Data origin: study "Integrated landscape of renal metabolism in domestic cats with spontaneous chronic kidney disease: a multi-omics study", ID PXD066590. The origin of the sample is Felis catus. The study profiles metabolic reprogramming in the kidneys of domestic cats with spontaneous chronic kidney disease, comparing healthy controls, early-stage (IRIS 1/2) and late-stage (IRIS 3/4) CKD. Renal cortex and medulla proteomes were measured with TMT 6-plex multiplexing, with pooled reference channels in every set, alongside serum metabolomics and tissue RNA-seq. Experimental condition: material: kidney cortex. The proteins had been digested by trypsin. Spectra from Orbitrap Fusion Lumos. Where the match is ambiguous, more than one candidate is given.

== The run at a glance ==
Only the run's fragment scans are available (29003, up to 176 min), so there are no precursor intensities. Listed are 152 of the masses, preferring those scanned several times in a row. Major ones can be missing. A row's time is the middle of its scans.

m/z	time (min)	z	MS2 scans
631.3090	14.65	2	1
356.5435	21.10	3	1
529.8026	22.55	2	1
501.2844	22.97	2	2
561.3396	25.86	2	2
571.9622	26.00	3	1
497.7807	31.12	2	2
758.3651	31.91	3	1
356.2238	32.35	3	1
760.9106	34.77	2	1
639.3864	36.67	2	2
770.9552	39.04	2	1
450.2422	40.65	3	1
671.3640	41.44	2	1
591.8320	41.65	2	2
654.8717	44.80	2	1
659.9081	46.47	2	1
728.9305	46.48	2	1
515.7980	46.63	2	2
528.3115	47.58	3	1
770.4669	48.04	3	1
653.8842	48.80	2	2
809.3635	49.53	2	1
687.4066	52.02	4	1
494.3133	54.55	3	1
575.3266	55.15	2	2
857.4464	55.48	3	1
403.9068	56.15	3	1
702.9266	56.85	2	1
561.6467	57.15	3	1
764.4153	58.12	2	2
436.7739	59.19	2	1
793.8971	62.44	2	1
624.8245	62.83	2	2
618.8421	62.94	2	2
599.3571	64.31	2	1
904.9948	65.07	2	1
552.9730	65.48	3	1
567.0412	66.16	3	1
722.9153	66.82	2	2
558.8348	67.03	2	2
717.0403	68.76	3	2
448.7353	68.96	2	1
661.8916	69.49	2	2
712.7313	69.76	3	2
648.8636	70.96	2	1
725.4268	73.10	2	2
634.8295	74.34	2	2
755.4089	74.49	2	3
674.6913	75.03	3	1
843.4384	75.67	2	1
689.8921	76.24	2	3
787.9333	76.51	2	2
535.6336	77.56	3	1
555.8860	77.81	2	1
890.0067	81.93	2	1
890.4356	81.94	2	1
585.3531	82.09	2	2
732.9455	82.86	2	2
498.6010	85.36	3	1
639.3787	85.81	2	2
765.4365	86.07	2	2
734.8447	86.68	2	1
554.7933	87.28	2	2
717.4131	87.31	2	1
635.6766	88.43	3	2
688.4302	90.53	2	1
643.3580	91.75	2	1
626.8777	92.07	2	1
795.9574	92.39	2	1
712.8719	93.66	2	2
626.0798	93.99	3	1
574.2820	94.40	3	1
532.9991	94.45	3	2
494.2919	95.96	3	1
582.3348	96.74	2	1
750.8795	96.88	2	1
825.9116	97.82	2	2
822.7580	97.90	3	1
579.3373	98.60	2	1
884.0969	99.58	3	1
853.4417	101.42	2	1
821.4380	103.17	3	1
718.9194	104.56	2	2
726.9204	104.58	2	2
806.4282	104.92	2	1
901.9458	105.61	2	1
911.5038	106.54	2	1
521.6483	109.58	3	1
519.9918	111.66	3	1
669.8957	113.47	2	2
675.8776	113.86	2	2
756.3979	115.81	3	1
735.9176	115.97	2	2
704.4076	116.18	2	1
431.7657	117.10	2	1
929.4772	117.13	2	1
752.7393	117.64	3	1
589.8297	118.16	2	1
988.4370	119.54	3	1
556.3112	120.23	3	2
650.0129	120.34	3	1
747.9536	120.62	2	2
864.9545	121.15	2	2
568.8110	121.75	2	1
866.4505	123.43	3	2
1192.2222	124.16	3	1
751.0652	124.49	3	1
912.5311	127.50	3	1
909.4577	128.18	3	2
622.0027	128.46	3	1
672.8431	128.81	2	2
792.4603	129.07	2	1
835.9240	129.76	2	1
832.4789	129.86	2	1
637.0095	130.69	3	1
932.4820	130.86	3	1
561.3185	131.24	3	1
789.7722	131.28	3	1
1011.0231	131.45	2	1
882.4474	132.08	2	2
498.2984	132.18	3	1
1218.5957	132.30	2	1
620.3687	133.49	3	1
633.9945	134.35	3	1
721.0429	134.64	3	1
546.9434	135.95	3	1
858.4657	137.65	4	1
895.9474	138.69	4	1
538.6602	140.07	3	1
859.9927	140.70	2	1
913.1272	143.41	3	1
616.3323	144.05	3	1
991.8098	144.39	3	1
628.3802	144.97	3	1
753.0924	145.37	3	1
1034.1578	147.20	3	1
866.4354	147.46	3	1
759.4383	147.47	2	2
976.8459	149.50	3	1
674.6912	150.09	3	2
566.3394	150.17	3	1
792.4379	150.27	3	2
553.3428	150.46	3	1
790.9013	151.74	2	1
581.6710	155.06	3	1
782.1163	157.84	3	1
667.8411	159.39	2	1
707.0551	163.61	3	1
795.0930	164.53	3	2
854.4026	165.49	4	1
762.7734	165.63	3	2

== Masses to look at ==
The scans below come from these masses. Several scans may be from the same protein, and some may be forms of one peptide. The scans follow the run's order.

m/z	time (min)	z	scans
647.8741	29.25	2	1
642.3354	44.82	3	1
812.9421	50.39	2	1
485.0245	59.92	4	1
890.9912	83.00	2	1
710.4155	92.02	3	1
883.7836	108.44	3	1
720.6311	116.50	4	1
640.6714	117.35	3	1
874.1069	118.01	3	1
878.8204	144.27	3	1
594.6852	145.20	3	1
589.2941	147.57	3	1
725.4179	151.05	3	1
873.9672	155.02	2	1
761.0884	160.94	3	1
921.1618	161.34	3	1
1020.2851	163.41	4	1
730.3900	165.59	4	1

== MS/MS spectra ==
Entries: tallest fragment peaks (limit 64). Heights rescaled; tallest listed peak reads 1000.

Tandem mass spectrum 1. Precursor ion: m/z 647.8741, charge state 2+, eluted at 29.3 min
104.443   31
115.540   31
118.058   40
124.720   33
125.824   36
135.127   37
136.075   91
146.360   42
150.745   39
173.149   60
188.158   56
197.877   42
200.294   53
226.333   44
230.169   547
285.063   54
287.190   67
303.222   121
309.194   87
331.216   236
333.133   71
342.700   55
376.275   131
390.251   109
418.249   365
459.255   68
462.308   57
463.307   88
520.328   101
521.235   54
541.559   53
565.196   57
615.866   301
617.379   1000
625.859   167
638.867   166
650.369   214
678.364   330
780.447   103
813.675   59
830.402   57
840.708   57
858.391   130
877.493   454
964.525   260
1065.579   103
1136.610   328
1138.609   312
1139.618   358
Match: (tmt)-TSPYPGSK(tmt)
Match probability: 99%
Protein: Nudix hydrolase domain-containing protein (NUDT9, A0ABI7YR93)
Peaks accounted for:
136.075 imm. Y
230.169 cleaved tag
303.222 a1
309.194 y4(2+)
331.216 b1
376.275 y1
390.251 a2
418.249 b2
463.307 y2
520.328 y3
617.379 y4
638.867 parent-H2O(2+)
650.369 a4
678.364 b4
780.447 y5
877.493 y6
964.525 y7

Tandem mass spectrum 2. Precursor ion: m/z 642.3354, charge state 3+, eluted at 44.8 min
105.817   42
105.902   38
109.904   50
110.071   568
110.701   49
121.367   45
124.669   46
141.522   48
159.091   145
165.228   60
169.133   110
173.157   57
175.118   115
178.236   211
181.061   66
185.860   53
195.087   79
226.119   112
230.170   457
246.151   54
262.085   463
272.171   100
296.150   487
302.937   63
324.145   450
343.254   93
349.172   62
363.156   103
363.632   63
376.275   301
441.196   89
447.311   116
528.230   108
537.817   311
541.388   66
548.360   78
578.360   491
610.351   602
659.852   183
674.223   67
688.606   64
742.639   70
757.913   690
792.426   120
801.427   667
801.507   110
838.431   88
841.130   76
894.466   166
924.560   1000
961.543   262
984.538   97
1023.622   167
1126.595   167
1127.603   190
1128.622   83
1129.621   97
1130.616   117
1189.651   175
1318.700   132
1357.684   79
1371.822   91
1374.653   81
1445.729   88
Match: no peptide assigned

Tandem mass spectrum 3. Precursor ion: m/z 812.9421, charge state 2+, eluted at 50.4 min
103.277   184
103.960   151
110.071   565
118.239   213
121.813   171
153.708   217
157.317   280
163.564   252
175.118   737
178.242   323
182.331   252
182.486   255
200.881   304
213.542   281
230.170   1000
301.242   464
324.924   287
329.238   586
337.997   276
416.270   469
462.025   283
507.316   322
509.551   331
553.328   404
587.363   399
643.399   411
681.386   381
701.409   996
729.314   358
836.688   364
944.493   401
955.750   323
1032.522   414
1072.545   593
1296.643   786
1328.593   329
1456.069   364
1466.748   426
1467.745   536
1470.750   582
Match: (tmt)-VSHQAGDNWLIR
Match probability: 99%
Protein: Major vault protein (MVP, A0ABI7ZBV4)
Peaks accounted for:
110.071 imm. H
175.118 y1
230.170 cleaved tag
301.242 a1
329.238 b1
416.270 b2
553.328 b3
587.363 y4
681.386 b4
701.409 y5
944.493 y8
1072.545 y9
1296.643 y11

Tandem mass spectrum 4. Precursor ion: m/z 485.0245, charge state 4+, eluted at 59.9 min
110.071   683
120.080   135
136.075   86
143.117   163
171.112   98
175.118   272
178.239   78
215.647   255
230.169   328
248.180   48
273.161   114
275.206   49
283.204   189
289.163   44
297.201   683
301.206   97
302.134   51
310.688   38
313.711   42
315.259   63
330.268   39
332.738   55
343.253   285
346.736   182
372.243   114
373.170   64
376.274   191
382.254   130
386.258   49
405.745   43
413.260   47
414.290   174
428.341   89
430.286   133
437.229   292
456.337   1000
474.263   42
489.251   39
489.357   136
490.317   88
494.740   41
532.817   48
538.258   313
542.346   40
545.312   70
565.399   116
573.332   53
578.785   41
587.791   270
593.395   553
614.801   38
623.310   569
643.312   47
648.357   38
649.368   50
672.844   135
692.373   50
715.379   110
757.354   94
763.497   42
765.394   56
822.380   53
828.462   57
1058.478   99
Match: (tmt)-LLHVAVSDVNDDVRR
Match probability: 99%
Protein: 26S proteasome non-ATPase regulatory subunit 1 (PSMD1, A0ABI7YI52)
Peaks accounted for:
110.071 imm. H
143.117 internal VA-CO
171.112 internal VA
175.118 y1
215.647 y3(2+)
230.169 cleaved tag
273.161 y4(2+)
297.201 b3(2+)
302.134 internal VSD
315.259 a1
343.253 b1
346.736 b4(2+)
373.170 internal AVSD
382.254 b5(2+)
413.260 y3-NH3
428.341 a2
430.286 y3
437.229 y7(2+)
456.337 b2
494.740 y8(2+)
532.817 b8(2+)
538.258 y9(2+)
545.312 y4
565.399 a3
578.785 y10-H2O(2+)
587.791 y10(2+)
593.395 b3
614.801 y11-NH3(2+)
623.310 y11(2+)
643.312 y5-NH3
672.844 y12(2+)
757.354 y6-NH3
763.497 b5
1058.478 y9-NH3

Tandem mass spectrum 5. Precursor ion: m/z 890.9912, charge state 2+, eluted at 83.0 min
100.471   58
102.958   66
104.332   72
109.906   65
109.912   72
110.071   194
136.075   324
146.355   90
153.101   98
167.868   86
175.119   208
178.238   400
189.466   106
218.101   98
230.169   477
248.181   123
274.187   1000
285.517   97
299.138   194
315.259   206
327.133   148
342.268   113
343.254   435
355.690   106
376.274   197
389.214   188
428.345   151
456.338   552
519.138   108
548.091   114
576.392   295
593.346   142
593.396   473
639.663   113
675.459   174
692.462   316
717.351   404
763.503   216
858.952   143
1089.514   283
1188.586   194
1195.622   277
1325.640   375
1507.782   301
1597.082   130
Compared with scan 4, this peptide measures about 156.10 Da lighter. Recurring here: scan 4's b1, b2, b3, b5 and y1. Moved by the same mass: that scan's y3 to 274.187 (y2 here), y4 to 389.214 (y3 here).
Match: (tmt)-LLHVAVSDVNDDVR
Match probability: 99%
Protein: 26S proteasome non-ATPase regulatory subunit 1 (PSMD1, A0ABI7YI52)
Peaks accounted for:
110.071 imm. H
175.119 y1
230.169 cleaved tag
274.187 y2
315.259 a1
343.254 b1
389.214 y3
428.345 a2
456.338 b2
593.396 b3
692.462 b4
717.351 y6
763.503 b5
1089.514 y10
1188.586 y11
1325.640 y12
1507.782 b12

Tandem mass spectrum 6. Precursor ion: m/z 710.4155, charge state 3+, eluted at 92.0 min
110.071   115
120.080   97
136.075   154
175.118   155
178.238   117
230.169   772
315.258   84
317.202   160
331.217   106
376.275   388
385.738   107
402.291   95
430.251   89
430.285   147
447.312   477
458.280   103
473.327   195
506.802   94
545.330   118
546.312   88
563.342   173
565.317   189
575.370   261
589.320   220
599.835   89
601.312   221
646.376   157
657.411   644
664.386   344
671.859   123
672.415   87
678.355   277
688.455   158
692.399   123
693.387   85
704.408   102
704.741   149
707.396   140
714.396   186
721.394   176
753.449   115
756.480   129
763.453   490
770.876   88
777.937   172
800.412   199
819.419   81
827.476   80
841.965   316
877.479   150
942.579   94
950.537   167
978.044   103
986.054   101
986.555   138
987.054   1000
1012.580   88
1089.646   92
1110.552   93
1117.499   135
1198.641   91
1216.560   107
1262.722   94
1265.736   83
Match: (tmt)-AEALRIEGEGSVLQAK(tmt)
Match probability: 99%
Protein: Major vault protein (MVP, A0ABI7ZBV4)
Peaks accounted for:
230.169 cleaved tag
376.275 y1
385.738 b5(2+)
430.251 b2
430.285 y2-NH3
447.312 y2
506.802 b7(2+)
575.370 y3
599.835 b9(2+)
671.859 b11(2+)
688.455 y4
704.408 parent-H2O(3+)
704.741 parent-NH3(3+)
721.394 b12(2+)
753.449 b5-NH3
777.937 b13(2+)
841.965 b14(2+)
877.479 b15(2+)

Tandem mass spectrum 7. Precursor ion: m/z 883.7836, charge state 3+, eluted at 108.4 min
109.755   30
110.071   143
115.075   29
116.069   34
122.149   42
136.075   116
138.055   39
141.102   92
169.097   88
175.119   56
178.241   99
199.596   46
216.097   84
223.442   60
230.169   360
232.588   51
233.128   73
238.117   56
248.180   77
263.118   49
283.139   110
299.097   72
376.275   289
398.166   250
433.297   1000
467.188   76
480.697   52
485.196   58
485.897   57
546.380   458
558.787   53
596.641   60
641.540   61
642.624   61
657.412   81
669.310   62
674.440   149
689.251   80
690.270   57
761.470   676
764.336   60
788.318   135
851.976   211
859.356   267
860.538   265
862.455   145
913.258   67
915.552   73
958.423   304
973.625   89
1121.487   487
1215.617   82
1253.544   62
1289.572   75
Match: YESGDHVAVYPANDSALVSQLGK(tmt)
Match probability: 99%
Protein: NADPH--cytochrome P450 reductase (POR, A0ABI7WFQ3)
Peaks accounted for:
110.071 imm. H
136.075 imm. Y
141.102 internal PA-CO
169.097 internal PA
216.097 internal SQ
230.169 cleaved tag
283.139 internal PAN
376.275 y1
398.166 internal PAND
433.297 y2
485.196 internal PANDS
546.380 y3
657.412 y4-NH3
674.440 y4
689.251 b6
761.470 y5
788.318 b7
859.356 b8
860.538 y6
958.423 b9
973.625 y7
1121.487 b10
1289.572 b12

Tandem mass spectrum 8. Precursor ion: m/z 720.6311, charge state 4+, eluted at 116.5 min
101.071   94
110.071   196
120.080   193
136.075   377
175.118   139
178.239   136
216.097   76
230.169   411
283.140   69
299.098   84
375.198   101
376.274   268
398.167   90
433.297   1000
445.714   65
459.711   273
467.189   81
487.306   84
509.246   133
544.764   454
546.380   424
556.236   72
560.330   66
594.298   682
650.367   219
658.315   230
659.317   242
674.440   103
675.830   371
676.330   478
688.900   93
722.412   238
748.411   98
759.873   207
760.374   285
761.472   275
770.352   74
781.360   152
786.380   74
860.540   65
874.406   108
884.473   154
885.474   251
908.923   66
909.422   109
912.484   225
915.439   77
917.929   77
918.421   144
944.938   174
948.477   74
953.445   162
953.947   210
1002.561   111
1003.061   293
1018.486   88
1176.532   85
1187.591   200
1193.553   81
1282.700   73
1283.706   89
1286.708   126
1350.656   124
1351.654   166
Match: (tmt)-YESGDHVAVYPANDSALVSQLGK(tmt) as its M+1 isotope
Match probability: 99%
Protein: NADPH--cytochrome P450 reductase (POR, A0ABI7WFQ3)
Peaks accounted for:
101.071 imm. Q
110.071 imm. H
136.075 imm. Y
216.097 internal SQ
230.169 cleaved tag
283.140 internal PAN
376.274 y1
398.167 internal PAND
433.297 y2
459.711 b6(2+)
509.246 b7(2+)
544.764 b8(2+)
546.380 y3
556.236 internal PANDSA
594.298 b9(2+)
674.440 y4
675.830 b10(2+)
676.330 b10(2+) 13C
759.873 b12(2+)
760.374 b12(2+) 13C
761.472 y5
781.360 b5
860.540 y6
874.406 b14(2+)
908.923 b15-H2O(2+)
909.422 b15-H2O(2+) 13C
917.929 b15(2+)
918.421 b6
944.938 b16-NH3(2+)
953.445 b16(2+)
953.947 b16(2+) 13C
1187.591 b9
1350.656 b10
1351.654 b10 13C

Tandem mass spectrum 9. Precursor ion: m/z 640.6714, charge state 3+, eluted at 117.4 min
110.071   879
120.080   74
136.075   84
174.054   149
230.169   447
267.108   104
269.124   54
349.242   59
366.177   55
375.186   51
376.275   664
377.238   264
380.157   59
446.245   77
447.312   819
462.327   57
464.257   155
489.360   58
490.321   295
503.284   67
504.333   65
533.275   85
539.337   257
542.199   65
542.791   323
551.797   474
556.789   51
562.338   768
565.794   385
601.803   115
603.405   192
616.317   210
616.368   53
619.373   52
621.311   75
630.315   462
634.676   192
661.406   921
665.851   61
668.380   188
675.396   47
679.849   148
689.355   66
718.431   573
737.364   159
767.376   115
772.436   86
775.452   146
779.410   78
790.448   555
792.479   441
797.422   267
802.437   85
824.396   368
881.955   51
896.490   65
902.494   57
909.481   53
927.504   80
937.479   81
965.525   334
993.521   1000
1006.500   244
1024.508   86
Match: (tmt)-DTSFSGLSVEEYK(tmt)
Match probability: 99%
Protein: Mitochondrial nucleoid factor 1 (UQCC2, A0ABI7YS05)
Peaks accounted for:
120.080 imm. F
136.075 imm. Y
230.169 cleaved tag
376.275 y1
446.245 b2
533.275 b3
539.337 y2
668.380 y3
767.376 b5
779.410 y4-H2O
797.422 y4
824.396 b6
896.490 y5
909.481 a7
937.479 b7
1006.500 b8-H2O
1024.508 b8

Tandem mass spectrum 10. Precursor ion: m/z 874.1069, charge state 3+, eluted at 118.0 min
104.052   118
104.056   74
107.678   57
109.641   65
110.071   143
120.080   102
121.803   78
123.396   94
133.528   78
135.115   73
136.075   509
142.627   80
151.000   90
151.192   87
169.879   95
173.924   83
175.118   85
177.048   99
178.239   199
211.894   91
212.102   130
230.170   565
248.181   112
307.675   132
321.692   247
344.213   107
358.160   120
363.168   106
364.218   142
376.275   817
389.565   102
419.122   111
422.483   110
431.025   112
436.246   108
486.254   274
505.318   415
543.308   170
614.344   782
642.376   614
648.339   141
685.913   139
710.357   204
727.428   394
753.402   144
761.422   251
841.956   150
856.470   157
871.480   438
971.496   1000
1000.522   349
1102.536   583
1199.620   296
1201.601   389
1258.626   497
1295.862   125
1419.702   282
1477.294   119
Match: (tmt)-NAQAIEDMVGYAQETQHEK(tmt)
Match probability: 99%
Protein: 26S proteasome non-ATPase regulatory subunit 1 (PSMD1, A0ABI7YI52)
Peaks accounted for:
104.052 imm. M
110.071 imm. H
136.075 imm. Y
230.170 cleaved tag
321.692 y3(2+)
344.213 b1
358.160 internal IED
363.168 internal YAQ
376.275 y1
436.246 y5(2+)
505.318 y2
543.308 b3
614.344 b4
642.376 y3
710.357 y10(2+)
727.428 b5
753.402 y4-NH3
856.470 b6
871.480 y5
971.496 b7
1000.522 y6
1102.536 b8
1199.620 y8
1201.601 b9
1258.626 b10
1419.702 y10

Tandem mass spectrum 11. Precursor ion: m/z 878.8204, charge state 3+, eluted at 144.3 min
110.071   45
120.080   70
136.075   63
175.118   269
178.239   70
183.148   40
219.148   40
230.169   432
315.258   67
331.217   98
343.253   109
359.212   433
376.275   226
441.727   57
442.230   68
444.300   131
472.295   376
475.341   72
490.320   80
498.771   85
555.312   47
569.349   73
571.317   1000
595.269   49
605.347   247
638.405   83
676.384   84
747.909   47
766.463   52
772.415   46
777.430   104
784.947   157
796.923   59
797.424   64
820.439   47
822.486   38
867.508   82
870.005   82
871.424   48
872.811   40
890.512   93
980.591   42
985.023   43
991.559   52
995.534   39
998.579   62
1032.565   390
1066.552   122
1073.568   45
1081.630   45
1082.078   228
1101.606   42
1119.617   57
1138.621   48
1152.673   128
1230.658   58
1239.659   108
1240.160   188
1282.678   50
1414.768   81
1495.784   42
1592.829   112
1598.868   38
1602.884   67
Match: (tmt)-ELPPGVEDLLNK(tmt)GQDPLADR
Match probability: 90%
Protein: Major vault protein (MVP, A0ABI7ZBV4)
Peaks accounted for:
175.118 y1
230.169 cleaved tag
331.217 a1
359.212 b1
444.300 a2
472.295 b2
569.349 b3
571.317 y5
595.269 internal PPGVED
784.947 y12(2+)
822.486 b6
871.424 y8
872.811 parent-H2O(3+)
985.023 y16(2+)
1032.565 b15(2+)
1066.552 b8
1073.568 y18-NH3(2+)
1082.078 y18(2+)
1138.621 y19(2+)
1230.658 b19(2+)

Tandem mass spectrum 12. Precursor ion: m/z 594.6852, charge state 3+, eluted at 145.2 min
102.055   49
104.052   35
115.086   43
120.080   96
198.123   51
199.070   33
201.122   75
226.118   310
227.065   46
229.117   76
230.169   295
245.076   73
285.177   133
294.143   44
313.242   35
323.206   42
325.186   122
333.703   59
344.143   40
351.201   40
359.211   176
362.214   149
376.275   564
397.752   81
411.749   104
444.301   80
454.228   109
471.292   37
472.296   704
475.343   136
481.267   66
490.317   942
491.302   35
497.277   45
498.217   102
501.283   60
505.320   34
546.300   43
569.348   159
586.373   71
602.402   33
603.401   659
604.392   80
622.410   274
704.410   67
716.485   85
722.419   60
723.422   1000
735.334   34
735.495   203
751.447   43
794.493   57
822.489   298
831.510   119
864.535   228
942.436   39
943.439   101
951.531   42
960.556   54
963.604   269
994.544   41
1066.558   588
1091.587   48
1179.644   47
Against scan 11, this peptide measures about 852.41 Da lighter. The peaks in common include scan 11's b1, b2, b3, b6 and b8.
Match: (tmt)-ELPPGVEDLLNK(tmt)
Match probability: 99%
Protein: Major vault protein (MVP, A0ABI7ZBV4)
Peaks accounted for:
102.055 imm. E
201.122 internal VE-CO
227.065 internal ED-H2O
229.117 internal VE
230.169 cleaved tag
245.076 internal ED
344.143 internal VED
351.201 internal PPGV
359.211 b1
376.275 y1
444.301 a2
472.296 b2
490.317 y2
498.217 internal PGVED
569.348 b3
586.373 y3-NH3
603.401 y3
716.485 y4
723.422 b5
794.493 a6
822.489 b6
831.510 y5
951.531 b7
960.556 y6
1066.558 b8
1179.644 b9

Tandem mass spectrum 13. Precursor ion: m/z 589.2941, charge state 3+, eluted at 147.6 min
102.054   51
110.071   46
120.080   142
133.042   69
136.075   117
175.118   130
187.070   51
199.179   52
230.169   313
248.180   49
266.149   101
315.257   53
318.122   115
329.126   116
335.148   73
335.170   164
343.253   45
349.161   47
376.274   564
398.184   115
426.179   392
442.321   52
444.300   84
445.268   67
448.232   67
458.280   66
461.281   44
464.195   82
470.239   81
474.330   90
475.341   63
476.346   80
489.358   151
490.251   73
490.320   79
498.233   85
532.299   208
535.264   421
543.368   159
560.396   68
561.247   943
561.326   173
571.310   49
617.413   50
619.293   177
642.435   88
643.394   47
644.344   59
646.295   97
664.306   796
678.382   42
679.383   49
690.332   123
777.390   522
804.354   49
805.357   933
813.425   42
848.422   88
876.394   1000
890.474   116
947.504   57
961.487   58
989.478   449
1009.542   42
Match: (tmt)-MEEADALIESLC(cam)R
Match probability: 99%
Protein: 26S proteasome non-ATPase regulatory subunit 1 (PSMD1, A0ABI7YI52)
Peaks accounted for:
102.054 imm. E
133.042 imm. C(cam)
175.118 y1
187.070 internal AD
230.169 cleaved tag
318.122 y2-NH3
335.148 y2
448.232 y3
490.251 b2
535.264 y4
619.293 b3
646.295 y5-H2O
664.306 y5
690.332 b4
777.390 y6
805.357 b5
876.394 b6
890.474 y7
961.487 a7
989.478 b7

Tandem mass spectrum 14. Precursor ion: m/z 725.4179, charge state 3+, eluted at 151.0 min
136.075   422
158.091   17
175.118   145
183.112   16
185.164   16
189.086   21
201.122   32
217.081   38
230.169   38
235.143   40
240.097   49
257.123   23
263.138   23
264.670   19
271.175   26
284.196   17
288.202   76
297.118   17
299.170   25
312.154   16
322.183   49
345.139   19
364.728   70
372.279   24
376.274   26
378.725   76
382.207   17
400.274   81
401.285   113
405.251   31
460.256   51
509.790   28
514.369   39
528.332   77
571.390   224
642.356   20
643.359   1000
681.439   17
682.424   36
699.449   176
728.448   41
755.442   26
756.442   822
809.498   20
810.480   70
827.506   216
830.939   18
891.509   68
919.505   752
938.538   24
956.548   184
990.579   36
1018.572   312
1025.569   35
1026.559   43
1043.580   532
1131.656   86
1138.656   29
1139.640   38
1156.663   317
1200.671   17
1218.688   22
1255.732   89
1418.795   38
Match: (tmt)-GIQDIYVLSEQQGLLLR
Match probability: 99%
Protein: Major vault protein (MVP, A0ABI7ZBV4)
Peaks accounted for:
136.075 imm. Y
158.091 y1-NH3
175.118 y1
183.112 internal LS-H2O
189.086 internal SE-CO
201.122 internal LS
217.081 internal SE
230.169 cleaved tag
235.143 internal YV-CO
257.123 internal QQ
263.138 internal YV
271.175 y2-NH3
284.196 internal GLL
288.202 y2
299.170 internal QGL
345.139 internal SEQ
372.279 a2
400.274 b2
401.285 y3
514.369 y4
528.332 b3
571.390 y5
643.359 b4
682.424 y6-NH3
699.449 y6
728.448 a5
756.442 b5
810.480 y7-NH3
827.506 y7
891.509 a6
919.505 b6
938.538 y8-H2O
956.548 y8
990.579 a7
1018.572 b7
1025.569 y9-H2O
1026.559 y9-NH3
1043.580 y9
1131.656 b8
1138.656 y10-H2O
1139.640 y10-NH3
1156.663 y10
1200.671 b9-H2O
1218.688 b9
1255.732 y11
1418.795 y12

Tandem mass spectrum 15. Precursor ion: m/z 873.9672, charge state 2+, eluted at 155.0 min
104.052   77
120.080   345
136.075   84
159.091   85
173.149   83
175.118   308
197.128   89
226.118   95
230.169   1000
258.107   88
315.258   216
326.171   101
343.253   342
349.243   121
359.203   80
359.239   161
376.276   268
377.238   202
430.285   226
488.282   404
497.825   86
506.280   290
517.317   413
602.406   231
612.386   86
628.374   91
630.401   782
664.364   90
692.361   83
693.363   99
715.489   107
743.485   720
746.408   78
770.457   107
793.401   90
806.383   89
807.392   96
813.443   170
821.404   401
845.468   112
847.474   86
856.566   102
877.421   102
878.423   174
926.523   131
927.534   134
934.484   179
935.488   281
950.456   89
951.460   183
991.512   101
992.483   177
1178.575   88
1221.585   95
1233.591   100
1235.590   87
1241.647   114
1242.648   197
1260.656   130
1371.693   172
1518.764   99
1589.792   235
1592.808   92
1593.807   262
Match: (tmt)-FEWELPLDEALR
Match probability: 99%
Protein: Extended synaptotagmin 1 (ESYT1, A0ABI7ZPZ3)
Peaks accounted for:
120.080 imm. F
159.091 imm. W
175.118 y1
230.169 cleaved tag
326.171 internal PLD
349.243 a1
359.239 y3
377.238 b1
488.282 y4
506.280 b2
664.364 a3
692.361 b3
793.401 a4
813.443 y7
821.404 b4
926.523 y8
927.534 y8 13C
934.484 b5
1241.647 y10

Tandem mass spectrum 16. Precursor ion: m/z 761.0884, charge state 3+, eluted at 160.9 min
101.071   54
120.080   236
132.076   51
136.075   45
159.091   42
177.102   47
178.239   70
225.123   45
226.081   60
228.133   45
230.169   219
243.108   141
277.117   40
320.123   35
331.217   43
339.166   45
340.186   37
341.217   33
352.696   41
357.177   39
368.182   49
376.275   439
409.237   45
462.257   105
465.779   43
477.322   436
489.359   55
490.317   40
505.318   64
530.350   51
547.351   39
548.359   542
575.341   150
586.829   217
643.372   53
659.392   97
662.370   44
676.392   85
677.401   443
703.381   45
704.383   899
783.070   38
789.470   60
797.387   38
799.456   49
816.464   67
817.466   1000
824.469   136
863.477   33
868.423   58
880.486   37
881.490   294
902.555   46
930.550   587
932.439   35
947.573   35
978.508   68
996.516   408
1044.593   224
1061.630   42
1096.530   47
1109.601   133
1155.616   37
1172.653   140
Match: (tmt)-TMLELLNQLDGFEATK(tmt)
Match probability: 99%
Protein: Proteasome 26S subunit, ATPase 5 (PSMC5, A0ABI7XDB5)
Peaks accounted for:
101.071 imm. Q
120.080 imm. F
228.133 internal LN
230.169 cleaved tag
243.108 internal NQ
277.117 internal FE
320.123 internal DGF
331.217 b1
341.217 internal LLN
357.177 internal QLD
376.275 y1
462.257 b2
477.322 y2
530.350 y3-H2O
547.351 a3
548.359 y3
575.341 b3
659.392 y4-H2O
676.392 a4
677.401 y4
704.383 b4
789.470 a5
799.456 b5-H2O
817.466 b5
824.469 y5
863.477 y6-H2O
881.490 y6
902.555 a6
930.550 b6
978.508 y7-H2O
996.516 y7
1044.593 b7
1109.601 y8
1155.616 b8-NH3
1172.653 b8

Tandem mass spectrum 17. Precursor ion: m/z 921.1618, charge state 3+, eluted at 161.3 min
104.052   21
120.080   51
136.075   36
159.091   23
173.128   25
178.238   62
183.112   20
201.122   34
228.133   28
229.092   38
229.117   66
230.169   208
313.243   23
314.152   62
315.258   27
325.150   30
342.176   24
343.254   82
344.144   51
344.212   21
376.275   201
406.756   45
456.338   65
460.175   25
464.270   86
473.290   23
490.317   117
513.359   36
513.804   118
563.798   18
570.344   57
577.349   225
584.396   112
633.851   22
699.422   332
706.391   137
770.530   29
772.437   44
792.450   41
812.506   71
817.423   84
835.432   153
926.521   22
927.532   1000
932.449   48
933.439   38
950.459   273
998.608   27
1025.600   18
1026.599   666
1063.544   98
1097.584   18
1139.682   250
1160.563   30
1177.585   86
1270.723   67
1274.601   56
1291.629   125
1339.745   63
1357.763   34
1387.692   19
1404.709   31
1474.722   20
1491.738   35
Match: (tmt)-ILGADLDVIMSLNNLDEESNK(tmt)
Match probability: 99%
Protein: NADPH--cytochrome P450 reductase (POR, A0ABI7WFQ3)
Peaks accounted for:
104.052 imm. M
173.128 internal SL-CO
183.112 internal SL-H2O
201.122 internal SL
228.133 internal LN
229.092 internal NN
229.117 internal DL
230.169 cleaved tag
315.258 a1
342.176 internal LNN
343.254 b1
344.144 internal DLD
376.275 y1
456.338 b2
473.290 y2-NH3
490.317 y2
513.359 b3
577.349 y3
584.396 b4
699.422 b5
706.391 y4
812.506 b6
817.423 y5-H2O
835.432 y5
927.532 b7
932.449 y6-H2O
933.439 y6-NH3
950.459 y6
998.608 a8
1026.599 b8
1063.544 y7
1139.682 b9
1160.563 y8-NH3
1177.585 y8
1270.723 b10
1274.601 y9-NH3
1291.629 y9
1339.745 b11-H2O
1357.763 b11
1387.692 y10-NH3
1404.709 y10
1474.722 y11-NH3
1491.738 y11

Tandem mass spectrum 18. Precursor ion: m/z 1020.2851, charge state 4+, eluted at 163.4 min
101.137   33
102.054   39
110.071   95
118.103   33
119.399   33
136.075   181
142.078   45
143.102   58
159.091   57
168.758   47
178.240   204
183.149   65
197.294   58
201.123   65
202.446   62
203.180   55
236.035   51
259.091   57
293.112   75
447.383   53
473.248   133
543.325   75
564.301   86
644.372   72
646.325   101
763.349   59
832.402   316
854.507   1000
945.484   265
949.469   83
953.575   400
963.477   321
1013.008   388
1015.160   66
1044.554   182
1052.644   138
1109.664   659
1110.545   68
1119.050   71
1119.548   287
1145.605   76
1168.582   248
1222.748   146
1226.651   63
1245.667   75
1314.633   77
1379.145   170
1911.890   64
Match: (tmt)-TGEEWLVTVQDTEAHVPDVYEEVLGVVPITTLGPR
Match probability: 99%
Protein: Major vault protein (MVP, A0ABI7ZBV4)
Peaks accounted for:
102.054 imm. E
110.071 imm. H
136.075 imm. Y
159.091 imm. W
201.123 internal VT
259.091 internal EE
293.112 internal YE
543.325 y5
644.372 y6
646.325 b4
832.402 b5
854.507 y8
945.484 b6
953.575 y9
963.477 b15(2+)
1013.008 b16(2+)
1044.554 b7
1052.644 y10
1109.664 y11
1110.545 b18-NH3(2+)
1119.050 b18(2+)
1145.605 b8
1168.582 b19(2+)
1222.748 y12
1226.651 b9-H2O
1245.667 y23(2+)
1314.633 b21(2+)
1379.145 b22(2+)

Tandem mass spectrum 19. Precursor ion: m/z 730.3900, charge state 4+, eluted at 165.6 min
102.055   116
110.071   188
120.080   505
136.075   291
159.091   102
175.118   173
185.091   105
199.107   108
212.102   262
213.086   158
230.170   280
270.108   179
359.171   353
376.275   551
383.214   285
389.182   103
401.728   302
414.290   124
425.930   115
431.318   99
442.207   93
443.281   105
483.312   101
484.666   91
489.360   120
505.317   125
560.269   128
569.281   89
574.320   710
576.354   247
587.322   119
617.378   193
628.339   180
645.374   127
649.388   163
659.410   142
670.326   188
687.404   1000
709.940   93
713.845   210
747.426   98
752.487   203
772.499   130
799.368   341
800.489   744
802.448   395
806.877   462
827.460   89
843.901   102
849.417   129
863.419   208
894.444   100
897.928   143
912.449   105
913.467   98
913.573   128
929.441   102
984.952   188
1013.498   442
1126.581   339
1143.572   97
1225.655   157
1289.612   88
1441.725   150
Match: (tmt)-ALC(cam)LLLGPDFFTDVITIETADHAR as its M+1 isotope
Match probability: 99%
Protein: Major vault protein (MVP, A0ABI7ZBV4)
Peaks accounted for:
102.055 imm. E
110.071 imm. H
120.080 imm. F
175.118 y1
185.091 internal PD-CO
213.086 internal PD
230.170 cleaved tag
270.108 internal GPD
383.214 y3
414.290 b2
569.281 y5
574.320 b3
659.410 a4
670.326 y6
687.404 b4
772.499 a5
799.368 y7
800.489 b5
894.444 y8-H2O
912.449 y8
913.573 b6
1013.498 y9
1126.581 y10
1225.655 y11
1441.725 y13

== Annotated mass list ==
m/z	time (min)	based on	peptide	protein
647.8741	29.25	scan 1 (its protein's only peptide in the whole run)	(tmt)-TSPYPGSK(tmt)	NUDT9 (rests on one peptide)
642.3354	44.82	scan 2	unknown	-
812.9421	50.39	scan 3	(tmt)-VSHQAGDNWLIR	MVP
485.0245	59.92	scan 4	(tmt)-LLHVAVSDVNDDVRR	PSMD1
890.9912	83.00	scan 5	(tmt)-LLHVAVSDVNDDVR	PSMD1
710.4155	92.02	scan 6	(tmt)-AEALRIEGEGSVLQAK(tmt)	MVP
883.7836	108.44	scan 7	YESGDHVAVYPANDSALVSQLGK(tmt)	POR
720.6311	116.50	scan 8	(tmt)-YESGDHVAVYPANDSALVSQLGK(tmt) as its M+1 isotope	POR
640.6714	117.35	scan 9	(tmt)-DTSFSGLSVEEYK(tmt)	UQCC2
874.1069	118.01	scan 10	(tmt)-NAQAIEDMVGYAQETQHEK(tmt)	PSMD1
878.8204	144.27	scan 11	(tmt)-ELPPGVEDLLNK(tmt)GQDPLADR	MVP
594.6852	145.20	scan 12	(tmt)-ELPPGVEDLLNK(tmt)	MVP
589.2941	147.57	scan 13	(tmt)-MEEADALIESLC(cam)R	PSMD1
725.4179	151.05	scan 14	(tmt)-GIQDIYVLSEQQGLLLR	MVP
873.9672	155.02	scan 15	(tmt)-FEWELPLDEALR	ESYT1
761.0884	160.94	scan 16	(tmt)-TMLELLNQLDGFEATK(tmt)	PSMC5
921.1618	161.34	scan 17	(tmt)-ILGADLDVIMSLNNLDEESNK(tmt)	POR
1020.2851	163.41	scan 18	(tmt)-TGEEWLVTVQDTEAHVPDVYEEVLGVVPITTLGPR	MVP
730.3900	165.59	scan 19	(tmt)-ALC(cam)LLLGPDFFTDVITIETADHAR as its M+1 isotope	MVP

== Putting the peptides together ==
- Scans 3, 6, 11, 12, 14, 18 and 19: 7 peptides of Major vault protein (MVP, A0ABI7ZBV4). These scans cover residues 245-279, 319-335, 349-360, 418-437, 513-536 and 730-745 of its 890 residues.
- Scans 4, 5, 10 and 13: 4 peptides of 26S proteasome non-ATPase regulatory subunit 1 (PSMD1, A0ABI7YI52). These scans cover residues 525-543, 560-572 and 602-616 of its 966 residues.
- Scans 7, 8 and 17: 2 peptides of NADPH--cytochrome P450 reductase (POR, A0ABI7WFQ3). These scans cover residues 381-424 of its 745 residues.